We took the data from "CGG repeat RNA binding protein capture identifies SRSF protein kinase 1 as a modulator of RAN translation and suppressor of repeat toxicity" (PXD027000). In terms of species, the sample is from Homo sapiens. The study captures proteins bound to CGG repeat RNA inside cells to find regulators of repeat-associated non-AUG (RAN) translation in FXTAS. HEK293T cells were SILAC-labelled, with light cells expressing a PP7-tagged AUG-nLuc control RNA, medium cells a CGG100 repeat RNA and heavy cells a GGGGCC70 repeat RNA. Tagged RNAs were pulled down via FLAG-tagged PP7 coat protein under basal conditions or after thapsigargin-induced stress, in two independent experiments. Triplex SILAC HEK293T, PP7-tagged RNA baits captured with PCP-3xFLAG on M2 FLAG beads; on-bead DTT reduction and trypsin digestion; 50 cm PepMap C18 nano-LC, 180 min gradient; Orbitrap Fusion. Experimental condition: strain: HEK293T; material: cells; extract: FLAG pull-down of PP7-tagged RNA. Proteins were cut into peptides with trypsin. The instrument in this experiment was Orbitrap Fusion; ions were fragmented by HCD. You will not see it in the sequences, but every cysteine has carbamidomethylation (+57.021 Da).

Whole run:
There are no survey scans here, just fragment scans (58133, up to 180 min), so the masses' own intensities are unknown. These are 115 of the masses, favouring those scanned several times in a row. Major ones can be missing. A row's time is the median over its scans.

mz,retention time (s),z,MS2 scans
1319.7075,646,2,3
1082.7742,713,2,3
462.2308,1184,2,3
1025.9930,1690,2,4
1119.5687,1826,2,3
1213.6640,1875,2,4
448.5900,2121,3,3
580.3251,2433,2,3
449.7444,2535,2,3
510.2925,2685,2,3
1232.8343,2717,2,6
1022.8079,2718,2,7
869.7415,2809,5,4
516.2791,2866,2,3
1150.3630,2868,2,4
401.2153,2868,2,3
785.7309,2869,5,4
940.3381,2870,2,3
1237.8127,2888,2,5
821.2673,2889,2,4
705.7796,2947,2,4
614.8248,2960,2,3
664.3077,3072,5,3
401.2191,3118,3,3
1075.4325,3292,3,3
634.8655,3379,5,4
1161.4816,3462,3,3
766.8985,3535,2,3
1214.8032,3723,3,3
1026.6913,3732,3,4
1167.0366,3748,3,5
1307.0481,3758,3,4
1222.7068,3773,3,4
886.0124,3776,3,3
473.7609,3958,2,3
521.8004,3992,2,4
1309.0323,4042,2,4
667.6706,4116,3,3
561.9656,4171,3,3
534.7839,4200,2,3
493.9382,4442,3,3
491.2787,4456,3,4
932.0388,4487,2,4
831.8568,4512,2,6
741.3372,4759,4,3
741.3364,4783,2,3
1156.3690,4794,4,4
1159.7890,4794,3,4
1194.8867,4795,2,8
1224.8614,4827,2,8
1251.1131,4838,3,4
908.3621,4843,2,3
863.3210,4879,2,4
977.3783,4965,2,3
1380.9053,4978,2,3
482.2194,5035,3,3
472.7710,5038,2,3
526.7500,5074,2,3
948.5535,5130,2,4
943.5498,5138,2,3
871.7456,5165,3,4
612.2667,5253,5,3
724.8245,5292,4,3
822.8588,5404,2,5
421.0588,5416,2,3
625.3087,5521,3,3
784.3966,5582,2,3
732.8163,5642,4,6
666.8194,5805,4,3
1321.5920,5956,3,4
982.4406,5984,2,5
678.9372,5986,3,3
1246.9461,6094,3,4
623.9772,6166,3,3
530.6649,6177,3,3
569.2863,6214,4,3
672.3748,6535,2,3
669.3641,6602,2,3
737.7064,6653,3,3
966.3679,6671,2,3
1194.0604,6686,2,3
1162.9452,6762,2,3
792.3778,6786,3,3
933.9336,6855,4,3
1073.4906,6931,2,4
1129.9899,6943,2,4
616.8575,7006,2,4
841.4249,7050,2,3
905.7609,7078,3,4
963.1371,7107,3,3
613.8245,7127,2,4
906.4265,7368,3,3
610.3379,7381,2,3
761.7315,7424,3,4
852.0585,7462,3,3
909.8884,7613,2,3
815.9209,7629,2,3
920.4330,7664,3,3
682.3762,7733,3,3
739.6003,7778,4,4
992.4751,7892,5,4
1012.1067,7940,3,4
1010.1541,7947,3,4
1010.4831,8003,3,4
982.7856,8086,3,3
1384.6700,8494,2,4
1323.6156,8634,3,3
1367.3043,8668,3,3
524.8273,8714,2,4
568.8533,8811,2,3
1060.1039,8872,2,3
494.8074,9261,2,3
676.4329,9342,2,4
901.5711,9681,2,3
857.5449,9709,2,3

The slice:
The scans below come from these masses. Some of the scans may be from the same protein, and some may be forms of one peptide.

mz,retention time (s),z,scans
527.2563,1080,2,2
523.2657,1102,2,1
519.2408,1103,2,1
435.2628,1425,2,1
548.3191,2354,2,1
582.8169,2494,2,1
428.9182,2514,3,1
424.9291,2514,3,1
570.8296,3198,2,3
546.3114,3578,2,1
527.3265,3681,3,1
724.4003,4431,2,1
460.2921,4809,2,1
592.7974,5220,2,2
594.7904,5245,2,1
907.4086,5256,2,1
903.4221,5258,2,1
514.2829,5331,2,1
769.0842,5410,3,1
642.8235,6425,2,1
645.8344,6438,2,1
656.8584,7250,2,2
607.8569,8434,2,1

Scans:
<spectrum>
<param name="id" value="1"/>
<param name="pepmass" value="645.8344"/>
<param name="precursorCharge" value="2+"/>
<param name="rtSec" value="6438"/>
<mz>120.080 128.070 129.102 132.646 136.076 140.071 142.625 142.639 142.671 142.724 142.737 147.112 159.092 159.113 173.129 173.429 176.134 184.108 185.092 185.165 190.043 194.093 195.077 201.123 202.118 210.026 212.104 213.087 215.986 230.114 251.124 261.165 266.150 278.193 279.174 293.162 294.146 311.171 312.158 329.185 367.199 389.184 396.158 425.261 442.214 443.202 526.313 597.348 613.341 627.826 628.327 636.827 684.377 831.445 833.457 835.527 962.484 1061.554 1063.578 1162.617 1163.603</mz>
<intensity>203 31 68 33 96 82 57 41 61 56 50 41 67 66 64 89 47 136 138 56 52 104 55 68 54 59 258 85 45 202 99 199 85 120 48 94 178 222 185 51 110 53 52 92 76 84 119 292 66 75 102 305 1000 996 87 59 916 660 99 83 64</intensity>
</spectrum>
Best hit: QTVMFSATFPR[Label:13C(6)] (99%)
Peaks accounted for: y2 278.193; y3 425.261; y4 526.313; y5 597.348; y6 684.377; y7 831.445; y8 962.484; y9 1061.554; y10 1162.617; b2 230.114; b3 329.185; y2-NH3 261.165; b2-H2O 212.104; b2-NH3 213.087; b3-H2O 311.171; b3-NH3 312.158; b4-H2O 442.214; b4-NH3 443.202; a2 202.118; precursor-H2O(2+) 636.827; TV-CO internal 173.129; TV internal 201.123; immonium F 120.080

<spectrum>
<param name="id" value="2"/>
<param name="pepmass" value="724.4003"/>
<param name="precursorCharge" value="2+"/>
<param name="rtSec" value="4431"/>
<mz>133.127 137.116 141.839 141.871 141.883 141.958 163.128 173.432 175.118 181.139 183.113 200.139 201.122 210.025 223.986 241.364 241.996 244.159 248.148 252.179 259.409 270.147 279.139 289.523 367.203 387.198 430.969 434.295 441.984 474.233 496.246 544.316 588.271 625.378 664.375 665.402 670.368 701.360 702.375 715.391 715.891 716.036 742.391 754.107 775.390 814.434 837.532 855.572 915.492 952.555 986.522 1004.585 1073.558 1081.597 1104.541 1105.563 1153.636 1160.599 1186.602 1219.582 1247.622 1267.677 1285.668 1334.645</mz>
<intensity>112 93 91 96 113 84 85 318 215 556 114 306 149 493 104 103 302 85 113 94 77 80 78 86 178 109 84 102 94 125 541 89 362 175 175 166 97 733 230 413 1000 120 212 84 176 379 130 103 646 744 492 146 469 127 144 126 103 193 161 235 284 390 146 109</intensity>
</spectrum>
Best hit: R[Label:13C(6)]VTYVVLDEADR[Label:13C(6)] (99%)
Peaks accounted for: y1 181.139; y3 367.203; y4 496.246; y10 1186.602; y11 1285.668; b5 625.378; b7 837.532; b8 952.555; b9 1081.597; y1-H2O 163.128; y2-NH3 279.139; precursor-H2O(2+) 715.391; precursor-NH3(2+) 715.891

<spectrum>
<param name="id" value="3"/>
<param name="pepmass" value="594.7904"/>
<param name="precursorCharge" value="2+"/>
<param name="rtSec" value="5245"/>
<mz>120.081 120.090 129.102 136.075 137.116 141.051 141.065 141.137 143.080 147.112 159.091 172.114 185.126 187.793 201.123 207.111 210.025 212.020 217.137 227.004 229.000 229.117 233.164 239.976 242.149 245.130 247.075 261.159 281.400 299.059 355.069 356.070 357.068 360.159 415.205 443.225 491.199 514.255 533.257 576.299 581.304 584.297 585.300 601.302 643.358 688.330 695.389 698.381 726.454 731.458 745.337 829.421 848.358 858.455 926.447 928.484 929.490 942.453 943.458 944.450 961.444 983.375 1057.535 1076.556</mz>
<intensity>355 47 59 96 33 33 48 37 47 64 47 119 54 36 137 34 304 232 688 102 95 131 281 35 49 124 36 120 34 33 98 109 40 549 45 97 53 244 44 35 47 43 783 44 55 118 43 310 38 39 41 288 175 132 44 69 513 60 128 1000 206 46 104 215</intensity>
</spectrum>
Best hit: MIDMLAANSGR[Label:13C(6)15N(4)] (99%)
Peaks accounted for: y1 185.126; y2 242.149; y4 443.225; y5 514.255; y6 585.300; y7 698.381; y8 829.421; y9 944.450; y10 1057.535; b2 245.130; b3 360.159; b4 491.199; y9-H2O 926.447; a2 217.137; AA internal 143.080; ID-CO internal 201.123; ID internal 229.117; DM internal 247.075

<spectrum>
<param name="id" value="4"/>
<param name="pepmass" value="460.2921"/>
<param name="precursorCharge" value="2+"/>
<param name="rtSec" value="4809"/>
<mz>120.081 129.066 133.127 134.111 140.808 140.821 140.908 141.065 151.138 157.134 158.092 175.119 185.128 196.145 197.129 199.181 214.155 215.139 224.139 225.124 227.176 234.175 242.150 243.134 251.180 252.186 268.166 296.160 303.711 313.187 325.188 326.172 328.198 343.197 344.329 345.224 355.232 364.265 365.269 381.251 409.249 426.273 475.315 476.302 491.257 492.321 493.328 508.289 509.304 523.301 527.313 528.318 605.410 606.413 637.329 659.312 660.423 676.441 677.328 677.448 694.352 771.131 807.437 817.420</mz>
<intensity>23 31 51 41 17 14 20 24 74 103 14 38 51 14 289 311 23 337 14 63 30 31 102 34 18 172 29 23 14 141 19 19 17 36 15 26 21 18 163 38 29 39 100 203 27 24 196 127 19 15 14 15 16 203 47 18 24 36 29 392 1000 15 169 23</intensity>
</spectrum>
Best hit: ELALQITK[Label:2H(4)] (99%)
Peaks accounted for: y1 151.138; y2 252.186; y3 365.269; y4 493.328; y5 606.413; y5(2+) 303.711; y6 677.448; b2 243.134; y1-H2O 133.127; y1-NH3 134.111; y2-H2O 234.175; y4-H2O 475.315; y4-NH3 476.302; y6-NH3 660.423; b2-H2O 225.124; b3-H2O 296.160; b4-H2O 409.249; a2 215.139; ALQ internal 313.187; QIT-H2O internal 325.188; QIT internal 343.197; LQI internal 355.232; LALQ internal 426.273

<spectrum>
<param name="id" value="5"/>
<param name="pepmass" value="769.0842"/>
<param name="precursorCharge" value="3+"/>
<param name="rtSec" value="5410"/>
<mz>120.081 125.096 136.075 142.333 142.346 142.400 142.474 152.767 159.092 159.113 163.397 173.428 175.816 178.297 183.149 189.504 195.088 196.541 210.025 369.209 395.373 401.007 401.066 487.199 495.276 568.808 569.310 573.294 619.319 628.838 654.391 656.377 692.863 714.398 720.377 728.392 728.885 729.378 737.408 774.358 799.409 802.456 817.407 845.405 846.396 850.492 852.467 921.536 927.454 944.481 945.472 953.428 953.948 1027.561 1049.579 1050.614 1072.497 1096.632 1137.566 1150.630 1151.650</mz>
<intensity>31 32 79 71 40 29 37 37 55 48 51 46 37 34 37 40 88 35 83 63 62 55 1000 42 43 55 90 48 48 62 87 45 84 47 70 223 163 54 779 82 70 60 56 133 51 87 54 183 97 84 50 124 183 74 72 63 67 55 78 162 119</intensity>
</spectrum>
Best hit: HGYEK[Label:2H(4)]PTPIQTQAIPAIMSGR[Label:13C(6)] (99%)
Peaks accounted for: y5 569.310; y7 737.408; y7(2+) 369.209; y8 850.492; y9 921.536; y10 1049.579; y11 1150.630; b2 195.088; b4 487.199; b5 619.319; b7 817.407; b9 1027.561; b11(2+) 628.838; b12(2+) 692.863; b13(2+) 728.392; y7-NH3 720.377; b7-H2O 799.409; immonium Y 136.075

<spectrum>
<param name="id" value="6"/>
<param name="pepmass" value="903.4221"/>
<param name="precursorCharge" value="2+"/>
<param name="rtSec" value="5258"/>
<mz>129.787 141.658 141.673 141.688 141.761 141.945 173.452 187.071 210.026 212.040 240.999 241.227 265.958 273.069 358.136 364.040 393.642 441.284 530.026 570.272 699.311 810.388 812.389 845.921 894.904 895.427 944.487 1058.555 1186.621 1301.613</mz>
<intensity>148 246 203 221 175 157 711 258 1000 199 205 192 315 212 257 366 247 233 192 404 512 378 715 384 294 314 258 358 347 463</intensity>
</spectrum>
Best hit: DAGNFDQNK[Label:2H(4)]LEEEMR[Label:13C(6)] (99%)
Peaks accounted for: y4 570.272; y5 699.311; y6 812.389; y8 1058.555; y9 1186.621; y13(2+) 810.388; y14(2+) 845.921; b2 187.071; b4 358.136; precursor-NH3(2+) 894.904

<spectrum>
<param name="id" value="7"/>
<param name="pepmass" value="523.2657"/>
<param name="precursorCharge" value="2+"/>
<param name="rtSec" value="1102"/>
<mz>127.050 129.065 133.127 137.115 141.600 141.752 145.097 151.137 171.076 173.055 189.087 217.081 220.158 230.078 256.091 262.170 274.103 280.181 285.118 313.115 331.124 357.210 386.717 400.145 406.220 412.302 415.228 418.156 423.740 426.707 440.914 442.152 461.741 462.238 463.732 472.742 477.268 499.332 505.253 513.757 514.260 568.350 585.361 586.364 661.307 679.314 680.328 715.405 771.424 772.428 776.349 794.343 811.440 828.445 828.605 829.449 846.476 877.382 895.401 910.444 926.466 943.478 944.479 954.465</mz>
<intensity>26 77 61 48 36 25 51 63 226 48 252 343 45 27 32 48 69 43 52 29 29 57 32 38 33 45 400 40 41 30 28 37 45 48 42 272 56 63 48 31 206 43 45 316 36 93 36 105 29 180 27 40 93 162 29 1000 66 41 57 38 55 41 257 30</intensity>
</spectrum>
Best hit: TDGGESSK[Label:2H(4)]EK[Label:2H(4)] (99%)
Peaks accounted for: y1 151.137; y2 280.181; y3 412.302; y4 499.332; y5 586.364; y6 715.405; y7 772.428; y7(2+) 386.717; y8 829.449; y8(2+) 415.228; y9 944.479; y9(2+) 472.742; b2 217.081; b3 274.103; b4 331.124; b9 895.401; y1-H2O 133.127; y2-H2O 262.170; y5-H2O 568.350; y8-H2O 811.440; y8-H2O(2+) 406.220; y9-H2O 926.466; y9-H2O(2+) 463.732; b3-H2O 256.091; b4-H2O 313.115; b5-H2O 442.152; b9-H2O 877.382; a2 189.087; precursor-H2O(2+) 514.260; DG internal 173.055; SK[Label:2H(4)] internal 220.158; DGG internal 230.078

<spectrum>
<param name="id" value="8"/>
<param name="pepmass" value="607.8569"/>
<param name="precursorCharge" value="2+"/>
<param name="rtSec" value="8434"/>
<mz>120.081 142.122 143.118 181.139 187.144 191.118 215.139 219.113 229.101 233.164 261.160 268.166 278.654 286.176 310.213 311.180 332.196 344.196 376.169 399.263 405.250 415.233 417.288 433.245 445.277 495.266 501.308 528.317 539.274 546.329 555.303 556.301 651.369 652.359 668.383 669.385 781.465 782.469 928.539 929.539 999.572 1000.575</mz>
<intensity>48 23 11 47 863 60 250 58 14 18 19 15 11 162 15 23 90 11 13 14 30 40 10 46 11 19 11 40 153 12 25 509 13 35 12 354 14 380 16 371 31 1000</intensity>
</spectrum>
Best hit: TIAFLLPMFR[Label:13C(6)] (99%)
Peaks accounted for: y1 181.139; y4 556.301; y5 669.385; y6 782.469; y7 929.539; y8 1000.575; b2 215.139; b3 286.176; b4 433.245; b5 546.329; y2-NH3 311.180; y4-NH3 539.274; y5-NH3 652.359; b3-H2O 268.166; b4-H2O 415.233; b5-H2O 528.317; a2 187.144; a4 405.250; AF-CO internal 191.118; AF internal 219.113; PM internal 229.101; FL-CO internal 233.164; FL internal 261.160; IAF internal 332.196; PMF internal 376.169; immonium F 120.081

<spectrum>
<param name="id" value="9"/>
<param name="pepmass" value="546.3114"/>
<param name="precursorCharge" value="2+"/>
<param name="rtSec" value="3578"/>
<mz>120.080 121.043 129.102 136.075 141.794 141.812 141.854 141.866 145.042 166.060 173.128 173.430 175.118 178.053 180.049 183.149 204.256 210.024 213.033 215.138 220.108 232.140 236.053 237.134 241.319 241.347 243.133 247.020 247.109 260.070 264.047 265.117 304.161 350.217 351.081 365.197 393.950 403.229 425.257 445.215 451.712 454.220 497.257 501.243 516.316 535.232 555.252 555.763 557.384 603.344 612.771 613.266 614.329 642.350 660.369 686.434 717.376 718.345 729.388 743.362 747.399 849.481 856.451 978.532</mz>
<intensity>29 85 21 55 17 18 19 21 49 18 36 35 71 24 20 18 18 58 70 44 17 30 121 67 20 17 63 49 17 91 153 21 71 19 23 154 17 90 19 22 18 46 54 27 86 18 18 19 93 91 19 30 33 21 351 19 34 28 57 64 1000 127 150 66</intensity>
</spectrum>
Best hit: no confident match

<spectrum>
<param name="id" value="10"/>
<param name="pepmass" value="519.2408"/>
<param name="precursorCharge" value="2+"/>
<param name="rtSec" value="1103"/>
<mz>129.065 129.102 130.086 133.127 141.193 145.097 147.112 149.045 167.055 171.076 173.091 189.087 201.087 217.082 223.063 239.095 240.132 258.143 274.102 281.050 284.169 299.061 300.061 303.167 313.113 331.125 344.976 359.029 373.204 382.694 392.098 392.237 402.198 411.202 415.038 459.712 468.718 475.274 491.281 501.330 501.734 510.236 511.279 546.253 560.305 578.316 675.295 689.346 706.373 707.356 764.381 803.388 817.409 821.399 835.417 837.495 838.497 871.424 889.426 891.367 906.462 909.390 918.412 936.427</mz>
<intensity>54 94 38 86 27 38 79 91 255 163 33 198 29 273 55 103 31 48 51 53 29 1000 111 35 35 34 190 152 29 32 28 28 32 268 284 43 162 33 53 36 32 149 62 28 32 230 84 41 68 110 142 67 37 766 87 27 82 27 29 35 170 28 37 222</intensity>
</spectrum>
Against scan 7, this peptide measures about 8.05 Da lighter. The peaks in common include that scan's b2, b3 and b4. Shifted by that mass, divided by the ion's charge: scan 7's y4 to 491.281, y5 to 578.316, y6 to 707.356, y7 to 764.381, y7(2+) to 382.694.
Best hit: TDGGESSKEK (99%)
Peaks accounted for: y1 147.112; y4 491.281; y5 578.316; y6 707.356; y7 764.381; y7(2+) 382.694; y8 821.399; y8(2+) 411.202; y9 936.427; y9(2+) 468.718; b2 217.082; b3 274.102; b4 331.125; b9 891.367; y1-H2O 129.102; y1-NH3 130.086; y2-H2O 258.143; y5-H2O 560.305; y6-H2O 689.346; y8-H2O 803.388; y8-H2O(2+) 402.198; y9-H2O 918.412; y9-H2O(2+) 459.712; b4-H2O 313.113; a2 189.087; precursor-H2O(2+) 510.236; SSK internal 303.167

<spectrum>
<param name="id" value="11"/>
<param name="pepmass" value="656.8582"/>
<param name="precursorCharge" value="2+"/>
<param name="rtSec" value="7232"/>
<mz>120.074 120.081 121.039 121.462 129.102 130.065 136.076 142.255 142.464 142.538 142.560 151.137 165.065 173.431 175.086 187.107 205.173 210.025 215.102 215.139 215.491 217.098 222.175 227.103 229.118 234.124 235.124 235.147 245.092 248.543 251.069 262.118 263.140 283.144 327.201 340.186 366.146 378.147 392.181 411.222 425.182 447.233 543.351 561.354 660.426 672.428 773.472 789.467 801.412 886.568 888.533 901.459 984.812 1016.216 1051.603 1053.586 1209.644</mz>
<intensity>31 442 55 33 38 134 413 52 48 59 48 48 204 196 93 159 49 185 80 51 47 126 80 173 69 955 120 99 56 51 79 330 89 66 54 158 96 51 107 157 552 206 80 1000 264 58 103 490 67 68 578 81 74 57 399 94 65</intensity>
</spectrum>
Best hit: NFYVEVPELAK[Label:2H(4)] (99%)
Peaks accounted for: y1 151.137; y2 222.175; y5 561.354; y6 660.426; y7 789.467; y8 888.533; y9 1051.603; b2 262.118; b3 425.182; y5-H2O 543.351; b2-NH3 245.092; a2 234.124; PE internal 227.103; VE internal 229.118; YV internal 263.140; PEL internal 340.186; YVE internal 392.181; PELA internal 411.222; immonium F 120.081; immonium Y 136.076

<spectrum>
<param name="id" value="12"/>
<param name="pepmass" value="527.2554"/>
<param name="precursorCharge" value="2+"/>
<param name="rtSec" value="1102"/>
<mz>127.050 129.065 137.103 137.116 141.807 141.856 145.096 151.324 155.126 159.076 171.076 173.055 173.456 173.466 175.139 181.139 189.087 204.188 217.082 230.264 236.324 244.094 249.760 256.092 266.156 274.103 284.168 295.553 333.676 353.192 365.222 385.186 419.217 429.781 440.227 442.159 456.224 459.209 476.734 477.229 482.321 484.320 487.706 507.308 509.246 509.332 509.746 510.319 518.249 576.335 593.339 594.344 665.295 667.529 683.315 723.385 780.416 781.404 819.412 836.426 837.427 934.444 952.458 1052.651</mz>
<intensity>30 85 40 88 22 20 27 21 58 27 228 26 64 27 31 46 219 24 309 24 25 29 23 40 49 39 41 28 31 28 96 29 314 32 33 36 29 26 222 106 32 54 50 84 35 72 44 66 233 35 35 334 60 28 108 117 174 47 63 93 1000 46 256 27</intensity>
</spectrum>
Compared with scan 10, the neutral mass is about 16.03 Da heavier. Shared peaks include scan 10's b2 and b3. Shifted by that mass: that scan's y4 to 507.308, y5 to 594.344, y6 to 723.385, y7 to 780.416, y8 to 837.427.
Best hit: TDGGESSK[Label:13C(6)15N(2)]EK[Label:13C(6)15N(2)] (99%)
Peaks accounted for: y1 155.126; y2 284.168; y4 507.308; y5 594.344; y6 723.385; y7 780.416; y8 837.427; y8(2+) 419.217; y9 952.458; y9(2+) 476.734; b2 217.082; b3 274.103; y1-H2O 137.116; y2-H2O 266.156; y5-H2O 576.335; y6-H2O(2+) 353.192; y8-H2O 819.412; y9-H2O 934.444; b3-H2O 256.092; b5-H2O 442.159; a2 189.087; precursor-H2O(2+) 518.249; DG internal 173.055; GGE internal 244.094

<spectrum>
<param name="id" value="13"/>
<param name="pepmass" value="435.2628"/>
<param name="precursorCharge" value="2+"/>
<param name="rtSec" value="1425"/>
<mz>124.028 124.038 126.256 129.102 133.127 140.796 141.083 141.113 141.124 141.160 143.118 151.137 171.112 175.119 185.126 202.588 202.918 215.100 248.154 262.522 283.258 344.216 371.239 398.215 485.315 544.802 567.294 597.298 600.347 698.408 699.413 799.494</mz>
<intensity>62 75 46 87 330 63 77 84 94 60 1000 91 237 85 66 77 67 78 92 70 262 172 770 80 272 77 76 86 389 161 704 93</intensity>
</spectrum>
Best hit: AVVDSDK[Label:2H(4)]K[Label:2H(4)] (99%)
Peaks accounted for: y1 151.137; y2 283.258; y4 485.315; y5 600.347; y6 699.413; b2 171.112; y1-H2O 133.127; a2 143.118; VD internal 215.100; DK[Label:2H(4)] internal 248.154

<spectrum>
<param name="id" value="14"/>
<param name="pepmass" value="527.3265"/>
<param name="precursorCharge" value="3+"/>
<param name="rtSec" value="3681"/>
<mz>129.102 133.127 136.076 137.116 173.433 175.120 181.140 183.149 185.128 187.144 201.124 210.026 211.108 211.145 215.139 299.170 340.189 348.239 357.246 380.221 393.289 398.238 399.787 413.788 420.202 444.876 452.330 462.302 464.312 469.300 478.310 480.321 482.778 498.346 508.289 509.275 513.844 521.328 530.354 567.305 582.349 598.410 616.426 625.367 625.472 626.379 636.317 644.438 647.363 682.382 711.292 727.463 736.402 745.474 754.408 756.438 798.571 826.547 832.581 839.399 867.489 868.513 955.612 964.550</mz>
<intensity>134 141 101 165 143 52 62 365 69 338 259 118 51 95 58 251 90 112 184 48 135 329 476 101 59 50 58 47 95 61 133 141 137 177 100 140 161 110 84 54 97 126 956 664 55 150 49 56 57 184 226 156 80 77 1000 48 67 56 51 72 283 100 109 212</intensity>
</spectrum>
Best hit: R[Label:13C(6)15N(4)]ILSK[Label:13C(6)15N(2)]PIEVQVGGR[Label:13C(6)15N(4)] (99%)
Peaks accounted for: y1 185.128; y3 299.170; y4 398.238; y6 625.367; y7 754.408; y8 867.489; y9 964.550; y9(2+) 482.778; b3 393.289; b4 480.321; b5 616.426; b6(2+) 357.246; b7 826.547; b7(2+) 413.788; b8 955.612; b8(2+) 478.310; y5-NH3 509.275; y7-H2O 736.402; b4-H2O 462.302; b5-H2O 598.410; b6-H2O(2+) 348.239; b8-H2O(2+) 469.300; a7 798.571; precursor-H2O(3+) 521.328; PI-CO internal 183.149; LS internal 201.124; PI internal 211.145; PIE internal 340.189

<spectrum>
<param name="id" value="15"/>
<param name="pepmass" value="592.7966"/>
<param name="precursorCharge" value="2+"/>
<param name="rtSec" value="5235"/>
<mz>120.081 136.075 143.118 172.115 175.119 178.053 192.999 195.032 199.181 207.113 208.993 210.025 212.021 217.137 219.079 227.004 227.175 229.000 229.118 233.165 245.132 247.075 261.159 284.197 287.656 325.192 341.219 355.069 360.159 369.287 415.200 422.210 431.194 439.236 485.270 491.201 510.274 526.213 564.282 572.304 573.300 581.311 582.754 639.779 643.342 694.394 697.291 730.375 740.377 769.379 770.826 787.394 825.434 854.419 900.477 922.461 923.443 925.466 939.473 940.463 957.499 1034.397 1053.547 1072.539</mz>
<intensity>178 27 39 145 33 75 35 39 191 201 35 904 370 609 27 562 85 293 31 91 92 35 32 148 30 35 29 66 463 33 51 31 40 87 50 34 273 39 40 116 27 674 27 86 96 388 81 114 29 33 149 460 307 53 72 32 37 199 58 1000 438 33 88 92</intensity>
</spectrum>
Compared with scan 3, this peptide measures about 3.99 Da lighter. Recurring here: scan 3's b2, b3 and b4. Moved by the same mass: scan 3's y4 to 439.236, y5 to 510.274, y6 to 581.311, y7 to 694.394, y8 to 825.434.
Best hit: MIDMLAANSGR[Label:13C(6)] (99%)
Peaks accounted for: y3 325.192; y4 439.236; y5 510.274; y6 581.311; y7 694.394; y8 825.434; y9 940.463; y10 1053.547; b2 245.132; b3 360.159; b4 491.201; y4-NH3 422.210; y6-NH3 564.282; y9-H2O 922.461; y9-NH3 923.443; a2 217.137; DM-CO internal 219.079; ID internal 229.118; DM internal 247.075; DMLA internal 431.194

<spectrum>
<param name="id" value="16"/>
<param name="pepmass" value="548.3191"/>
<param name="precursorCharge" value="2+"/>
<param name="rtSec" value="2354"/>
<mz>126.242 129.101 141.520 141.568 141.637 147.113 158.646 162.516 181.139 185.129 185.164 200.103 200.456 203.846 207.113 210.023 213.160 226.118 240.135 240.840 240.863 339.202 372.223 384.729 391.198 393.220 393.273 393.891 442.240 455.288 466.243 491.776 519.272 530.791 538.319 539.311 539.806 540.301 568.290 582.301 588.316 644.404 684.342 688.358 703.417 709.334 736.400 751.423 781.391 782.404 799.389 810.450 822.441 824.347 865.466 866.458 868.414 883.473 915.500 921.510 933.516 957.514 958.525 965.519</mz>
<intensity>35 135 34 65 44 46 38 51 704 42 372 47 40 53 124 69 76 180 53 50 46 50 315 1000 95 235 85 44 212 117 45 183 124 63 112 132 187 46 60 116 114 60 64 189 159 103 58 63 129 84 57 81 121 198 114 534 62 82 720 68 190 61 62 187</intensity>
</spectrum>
Best hit: IVDNVR[Label:13C(6)]PDR[Label:13C(6)] (99%)
Peaks accounted for: y1 181.139; y3 393.220; y6(2+) 384.729; y7 883.473; y7(2+) 442.240; y8(2+) 491.776; b2 213.160; b6 703.417; b8 915.500; y4-NH3 538.319; y6-NH3 751.423; y7-H2O 865.466; y7-NH3 866.458; y8-NH3 965.519; a2 185.164; precursor-H2O(2+) 539.311; precursor-NH3(2+) 539.806

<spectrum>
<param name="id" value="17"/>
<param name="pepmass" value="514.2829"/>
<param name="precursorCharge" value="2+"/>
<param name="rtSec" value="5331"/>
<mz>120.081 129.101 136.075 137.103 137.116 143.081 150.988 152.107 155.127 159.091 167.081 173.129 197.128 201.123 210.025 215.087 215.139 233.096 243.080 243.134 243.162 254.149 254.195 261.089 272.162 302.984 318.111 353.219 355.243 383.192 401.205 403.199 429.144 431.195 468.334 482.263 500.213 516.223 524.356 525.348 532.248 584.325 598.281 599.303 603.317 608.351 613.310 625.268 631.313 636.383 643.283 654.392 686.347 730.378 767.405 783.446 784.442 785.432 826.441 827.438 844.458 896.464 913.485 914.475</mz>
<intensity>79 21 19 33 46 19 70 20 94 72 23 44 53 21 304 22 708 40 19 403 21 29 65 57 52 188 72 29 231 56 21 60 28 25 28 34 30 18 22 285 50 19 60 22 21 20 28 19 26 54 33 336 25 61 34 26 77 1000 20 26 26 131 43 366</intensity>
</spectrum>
Best hit: LEMEGITVK[Label:13C(6)15N(2)] (99%)
Peaks accounted for: y1 155.127; y2 254.195; y3 355.243; y5 525.348; y6 654.392; y7 785.432; y8 914.475; b2 243.134; y1-H2O 137.116; y6-H2O 636.383; y8-H2O 896.464; a2 215.139; TV-CO internal 173.129; TV internal 201.123; EM-CO internal 233.096; EM-H2O internal 243.080; GIT-H2O internal 254.149; EM internal 261.089; GIT internal 272.162; MEG internal 318.111; EGIT internal 401.205; MEGI internal 431.195

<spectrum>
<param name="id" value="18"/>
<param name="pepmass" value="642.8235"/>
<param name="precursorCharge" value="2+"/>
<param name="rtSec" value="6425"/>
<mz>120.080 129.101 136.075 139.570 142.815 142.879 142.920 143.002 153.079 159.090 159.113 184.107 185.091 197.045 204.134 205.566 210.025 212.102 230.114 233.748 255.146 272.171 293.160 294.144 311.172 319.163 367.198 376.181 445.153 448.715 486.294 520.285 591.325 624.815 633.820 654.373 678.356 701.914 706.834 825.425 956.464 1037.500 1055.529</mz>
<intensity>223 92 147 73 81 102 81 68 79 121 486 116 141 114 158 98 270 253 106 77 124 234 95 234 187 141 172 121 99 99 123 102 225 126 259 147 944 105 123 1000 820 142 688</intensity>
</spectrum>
Compared with scan 1, the neutral mass is about 6.02 Da lighter. The peaks in common include that scan's b2. Moved by the same mass: scan 1's y2 to 272.171, y4 to 520.285, y5 to 591.325, y6 to 678.356, y7 to 825.425.
Best hit: QTVMFSATFPR (99%)
Peaks accounted for: y2 272.171; y4 520.285; y5 591.325; y6 678.356; y7 825.425; y8 956.464; y9 1055.529; b2 230.114; y2-NH3 255.146; b2-H2O 212.102; b3-H2O 311.172; precursor-H2O(2+) 633.820; immonium F 120.080

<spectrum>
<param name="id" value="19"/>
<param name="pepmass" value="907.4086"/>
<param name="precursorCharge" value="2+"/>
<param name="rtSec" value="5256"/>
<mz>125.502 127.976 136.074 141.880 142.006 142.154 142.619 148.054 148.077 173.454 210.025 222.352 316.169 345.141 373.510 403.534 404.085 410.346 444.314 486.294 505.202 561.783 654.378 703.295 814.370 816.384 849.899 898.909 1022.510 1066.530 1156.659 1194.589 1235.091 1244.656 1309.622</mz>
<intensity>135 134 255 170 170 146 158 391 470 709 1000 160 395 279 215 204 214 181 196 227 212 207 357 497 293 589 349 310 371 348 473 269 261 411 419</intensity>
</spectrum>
Relative to scan 6, this peptide measures about 7.97 Da heavier. Shifted by that mass, divided by the ion's charge: that scan's y8 to 1066.530, y9 to 1194.589, y13(2+) to 814.370, y14(2+) to 849.899.
Best hit: DAGNFDQNK[Label:13C(6)15N(2)]LEEEMR[Label:13C(6)15N(4)] (99%)
Peaks accounted for: y2 316.169; y5 703.295; y6 816.384; y8 1066.530; y9 1194.589; y10 1309.622; y13(2+) 814.370; y14(2+) 849.899; b5 505.202; precursor-NH3(2+) 898.909

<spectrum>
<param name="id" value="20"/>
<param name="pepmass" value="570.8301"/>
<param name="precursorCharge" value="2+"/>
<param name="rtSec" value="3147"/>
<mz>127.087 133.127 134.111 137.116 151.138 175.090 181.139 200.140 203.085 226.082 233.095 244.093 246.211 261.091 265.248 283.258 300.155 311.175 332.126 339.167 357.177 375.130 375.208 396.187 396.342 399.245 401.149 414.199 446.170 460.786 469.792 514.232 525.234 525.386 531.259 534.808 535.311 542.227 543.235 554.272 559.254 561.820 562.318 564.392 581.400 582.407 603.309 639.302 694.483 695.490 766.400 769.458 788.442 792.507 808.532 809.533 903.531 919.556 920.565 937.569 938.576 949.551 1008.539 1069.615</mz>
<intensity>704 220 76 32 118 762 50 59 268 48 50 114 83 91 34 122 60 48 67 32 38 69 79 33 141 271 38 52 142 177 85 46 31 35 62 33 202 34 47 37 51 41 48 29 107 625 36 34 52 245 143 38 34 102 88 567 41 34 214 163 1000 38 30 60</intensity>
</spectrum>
Best hit: AMENIGELK[Label:2H(4)]K[Label:2H(4)] (99%)
Peaks accounted for: y1 151.138; y2 283.258; y3 396.342; y4 525.386; y5 582.407; y6 695.490; y7 809.533; y8 938.576; y8(2+) 469.792; y9 1069.615; y9(2+) 535.311; b2 203.085; b3 332.126; b4 446.170; b5 559.254; y1-H2O 133.127; y1-NH3 134.111; y2-H2O 265.248; y5-H2O 564.392; y7-NH3 792.507; y8-H2O 920.565; y8-H2O(2+) 460.786; b5-NH3 542.227; a2 175.090; a5 531.259; precursor-H2O(2+) 561.820; precursor-NH3(2+) 562.318; EN-H2O internal 226.082; ME-CO internal 233.095; EN internal 244.093; LK[Label:2H(4)] internal 246.211; ME internal 261.091; IGE internal 300.155; ENI-H2O internal 339.167; ENI internal 357.177; MEN internal 375.130; ENIG internal 414.199

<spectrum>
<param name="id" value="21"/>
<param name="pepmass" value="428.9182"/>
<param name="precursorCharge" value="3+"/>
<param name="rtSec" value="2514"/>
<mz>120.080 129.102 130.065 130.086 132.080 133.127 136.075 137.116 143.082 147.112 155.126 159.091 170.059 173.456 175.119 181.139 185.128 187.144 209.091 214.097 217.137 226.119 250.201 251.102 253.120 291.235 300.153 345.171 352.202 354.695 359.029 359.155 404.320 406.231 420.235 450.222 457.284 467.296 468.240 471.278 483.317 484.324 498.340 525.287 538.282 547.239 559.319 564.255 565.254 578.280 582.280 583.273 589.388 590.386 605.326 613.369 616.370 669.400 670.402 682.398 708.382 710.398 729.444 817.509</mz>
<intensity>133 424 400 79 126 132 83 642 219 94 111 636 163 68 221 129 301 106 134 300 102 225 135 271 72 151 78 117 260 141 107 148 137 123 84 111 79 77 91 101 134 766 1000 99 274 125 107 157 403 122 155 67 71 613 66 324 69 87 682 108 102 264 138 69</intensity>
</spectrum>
Best hit: K[Label:13C(6)15N(2)]AMENIGELK[Label:13C(6)15N(2)]K[Label:13C(6)15N(2)] (80%) or none of these (20%)
Peaks accounted for: y1 155.126; y2 291.235; y3 404.320; y5 590.386; y7 817.509; b4 468.240; b5 582.280; y1-H2O 137.116; b4-H2O 450.222; b5-NH3 565.254

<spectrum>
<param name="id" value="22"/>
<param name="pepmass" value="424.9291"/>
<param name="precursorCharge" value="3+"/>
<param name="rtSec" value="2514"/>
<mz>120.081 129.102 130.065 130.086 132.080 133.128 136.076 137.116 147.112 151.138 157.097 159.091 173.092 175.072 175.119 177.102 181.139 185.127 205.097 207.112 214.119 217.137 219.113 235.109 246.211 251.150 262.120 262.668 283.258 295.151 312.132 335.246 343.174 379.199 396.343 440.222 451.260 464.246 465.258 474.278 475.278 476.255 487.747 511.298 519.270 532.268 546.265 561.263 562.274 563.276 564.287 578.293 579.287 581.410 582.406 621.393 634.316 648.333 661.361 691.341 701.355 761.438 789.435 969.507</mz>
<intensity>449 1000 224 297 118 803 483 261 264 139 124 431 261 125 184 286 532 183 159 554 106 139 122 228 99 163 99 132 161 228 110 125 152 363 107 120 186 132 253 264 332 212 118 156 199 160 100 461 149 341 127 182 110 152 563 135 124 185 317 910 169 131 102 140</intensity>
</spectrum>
Relative to scan 20, this peptide measures about 132.12 Da heavier. The peaks in common include that scan's y1, y2, y3 and y5. Shifted by that mass: scan 20's b3 to 464.246 (b4 here), b4 to 578.293 (b5 here).
Best hit: K[Label:2H(4)]AMENIGELK[Label:2H(4)]K[Label:2H(4)] (80%) or none of these (20%)
Peaks accounted for: y1 151.138; y2 283.258; y3 396.343; y5 582.406; b4 464.246; b5 578.293; y1-H2O 133.128; b5-NH3 561.263

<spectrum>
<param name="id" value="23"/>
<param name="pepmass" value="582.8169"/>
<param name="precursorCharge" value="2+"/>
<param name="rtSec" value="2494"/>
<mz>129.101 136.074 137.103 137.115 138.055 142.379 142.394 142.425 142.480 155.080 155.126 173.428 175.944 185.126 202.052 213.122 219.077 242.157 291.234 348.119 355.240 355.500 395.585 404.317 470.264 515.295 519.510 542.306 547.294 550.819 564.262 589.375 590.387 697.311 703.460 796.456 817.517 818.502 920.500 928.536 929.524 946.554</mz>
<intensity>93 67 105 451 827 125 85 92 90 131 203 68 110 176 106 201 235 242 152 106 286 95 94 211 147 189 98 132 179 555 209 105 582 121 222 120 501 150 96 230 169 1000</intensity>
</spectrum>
Best hit: AM[Oxidation]ENIGELK[Label:13C(6)15N(2)]K[Label:13C(6)15N(2)] (99%)
Peaks accounted for: y1 155.126; y2 291.234; y3 404.317; y5 590.387; y6 703.460; y7 817.517; y8 946.554; y9(2+) 547.294; b2 219.077; b3 348.119; y1-H2O 137.115; y8-H2O 928.536; y8-NH3 929.524; y9-CH4SO(2+) 515.295; b2-CH4SO 155.080; b7-CH4SO 697.311

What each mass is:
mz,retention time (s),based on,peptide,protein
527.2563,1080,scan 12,TDGGESSK[Label:13C(6)15N(2)]EK[Label:13C(6)15N(2)],DDX46
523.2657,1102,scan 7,TDGGESSK[Label:2H(4)]EK[Label:2H(4)],DDX46
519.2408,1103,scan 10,TDGGESSKEK,DDX46
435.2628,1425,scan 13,AVVDSDK[Label:2H(4)]K[Label:2H(4)],DDX46
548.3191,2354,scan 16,IVDNVR[Label:13C(6)]PDR[Label:13C(6)],DDX46
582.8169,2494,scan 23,AM[Oxidation]ENIGELK[Label:13C(6)15N(2)]K[Label:13C(6)15N(2)],DDX46
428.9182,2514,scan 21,K[Label:13C(6)15N(2)]AMENIGELK[Label:13C(6)15N(2)]K[Label:13C(6)15N(2)] (uncertain),"DDX46, if the peptide is right"
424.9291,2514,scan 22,K[Label:2H(4)]AMENIGELK[Label:2H(4)]K[Label:2H(4)] (uncertain),"DDX46, if the peptide is right"
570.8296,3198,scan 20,AMENIGELK[Label:2H(4)]K[Label:2H(4)],DDX46
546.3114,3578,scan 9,no label,-
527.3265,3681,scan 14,R[Label:13C(6)15N(4)]ILSK[Label:13C(6)15N(2)]PIEVQVGGR[Label:13C(6)15N(4)],DDX46
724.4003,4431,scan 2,R[Label:13C(6)]VTYVVLDEADR[Label:13C(6)],DDX46
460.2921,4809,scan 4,ELALQITK[Label:2H(4)],DDX46
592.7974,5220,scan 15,MIDMLAANSGR[Label:13C(6)],DDX46
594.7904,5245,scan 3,MIDMLAANSGR[Label:13C(6)15N(4)],DDX46
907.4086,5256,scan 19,DAGNFDQNK[Label:13C(6)15N(2)]LEEEMR[Label:13C(6)15N(4)],DDX46
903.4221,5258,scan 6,DAGNFDQNK[Label:2H(4)]LEEEMR[Label:13C(6)],DDX46
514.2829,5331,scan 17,LEMEGITVK[Label:13C(6)15N(2)],DDX46
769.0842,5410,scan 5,HGYEK[Label:2H(4)]PTPIQTQAIPAIMSGR[Label:13C(6)],DDX46
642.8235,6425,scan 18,QTVMFSATFPR,DDX46
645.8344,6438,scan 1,QTVMFSATFPR[Label:13C(6)],DDX46
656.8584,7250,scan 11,NFYVEVPELAK[Label:2H(4)],DDX46
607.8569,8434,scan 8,TIAFLLPMFR[Label:13C(6)],DDX46

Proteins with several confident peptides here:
- Scans 1, 2, 3, 4, 5, 6, 7, 8, 10, 11, 12, 13, 14, 15, 16, 17, 18, 19, 20 and 23: 14 peptides of Probable ATP-dependent RNA helicase DDX46 (DDX46, Q7L014). These scans cover residues 124-133, 147-161, 178-187, 273-280, 334-344, 355-363, 390-410, 423-432, 456-463, 506-516, 522-533, 546-565 and 573-586 of its 1031 residues. Scans 21 and 22 may belong here too.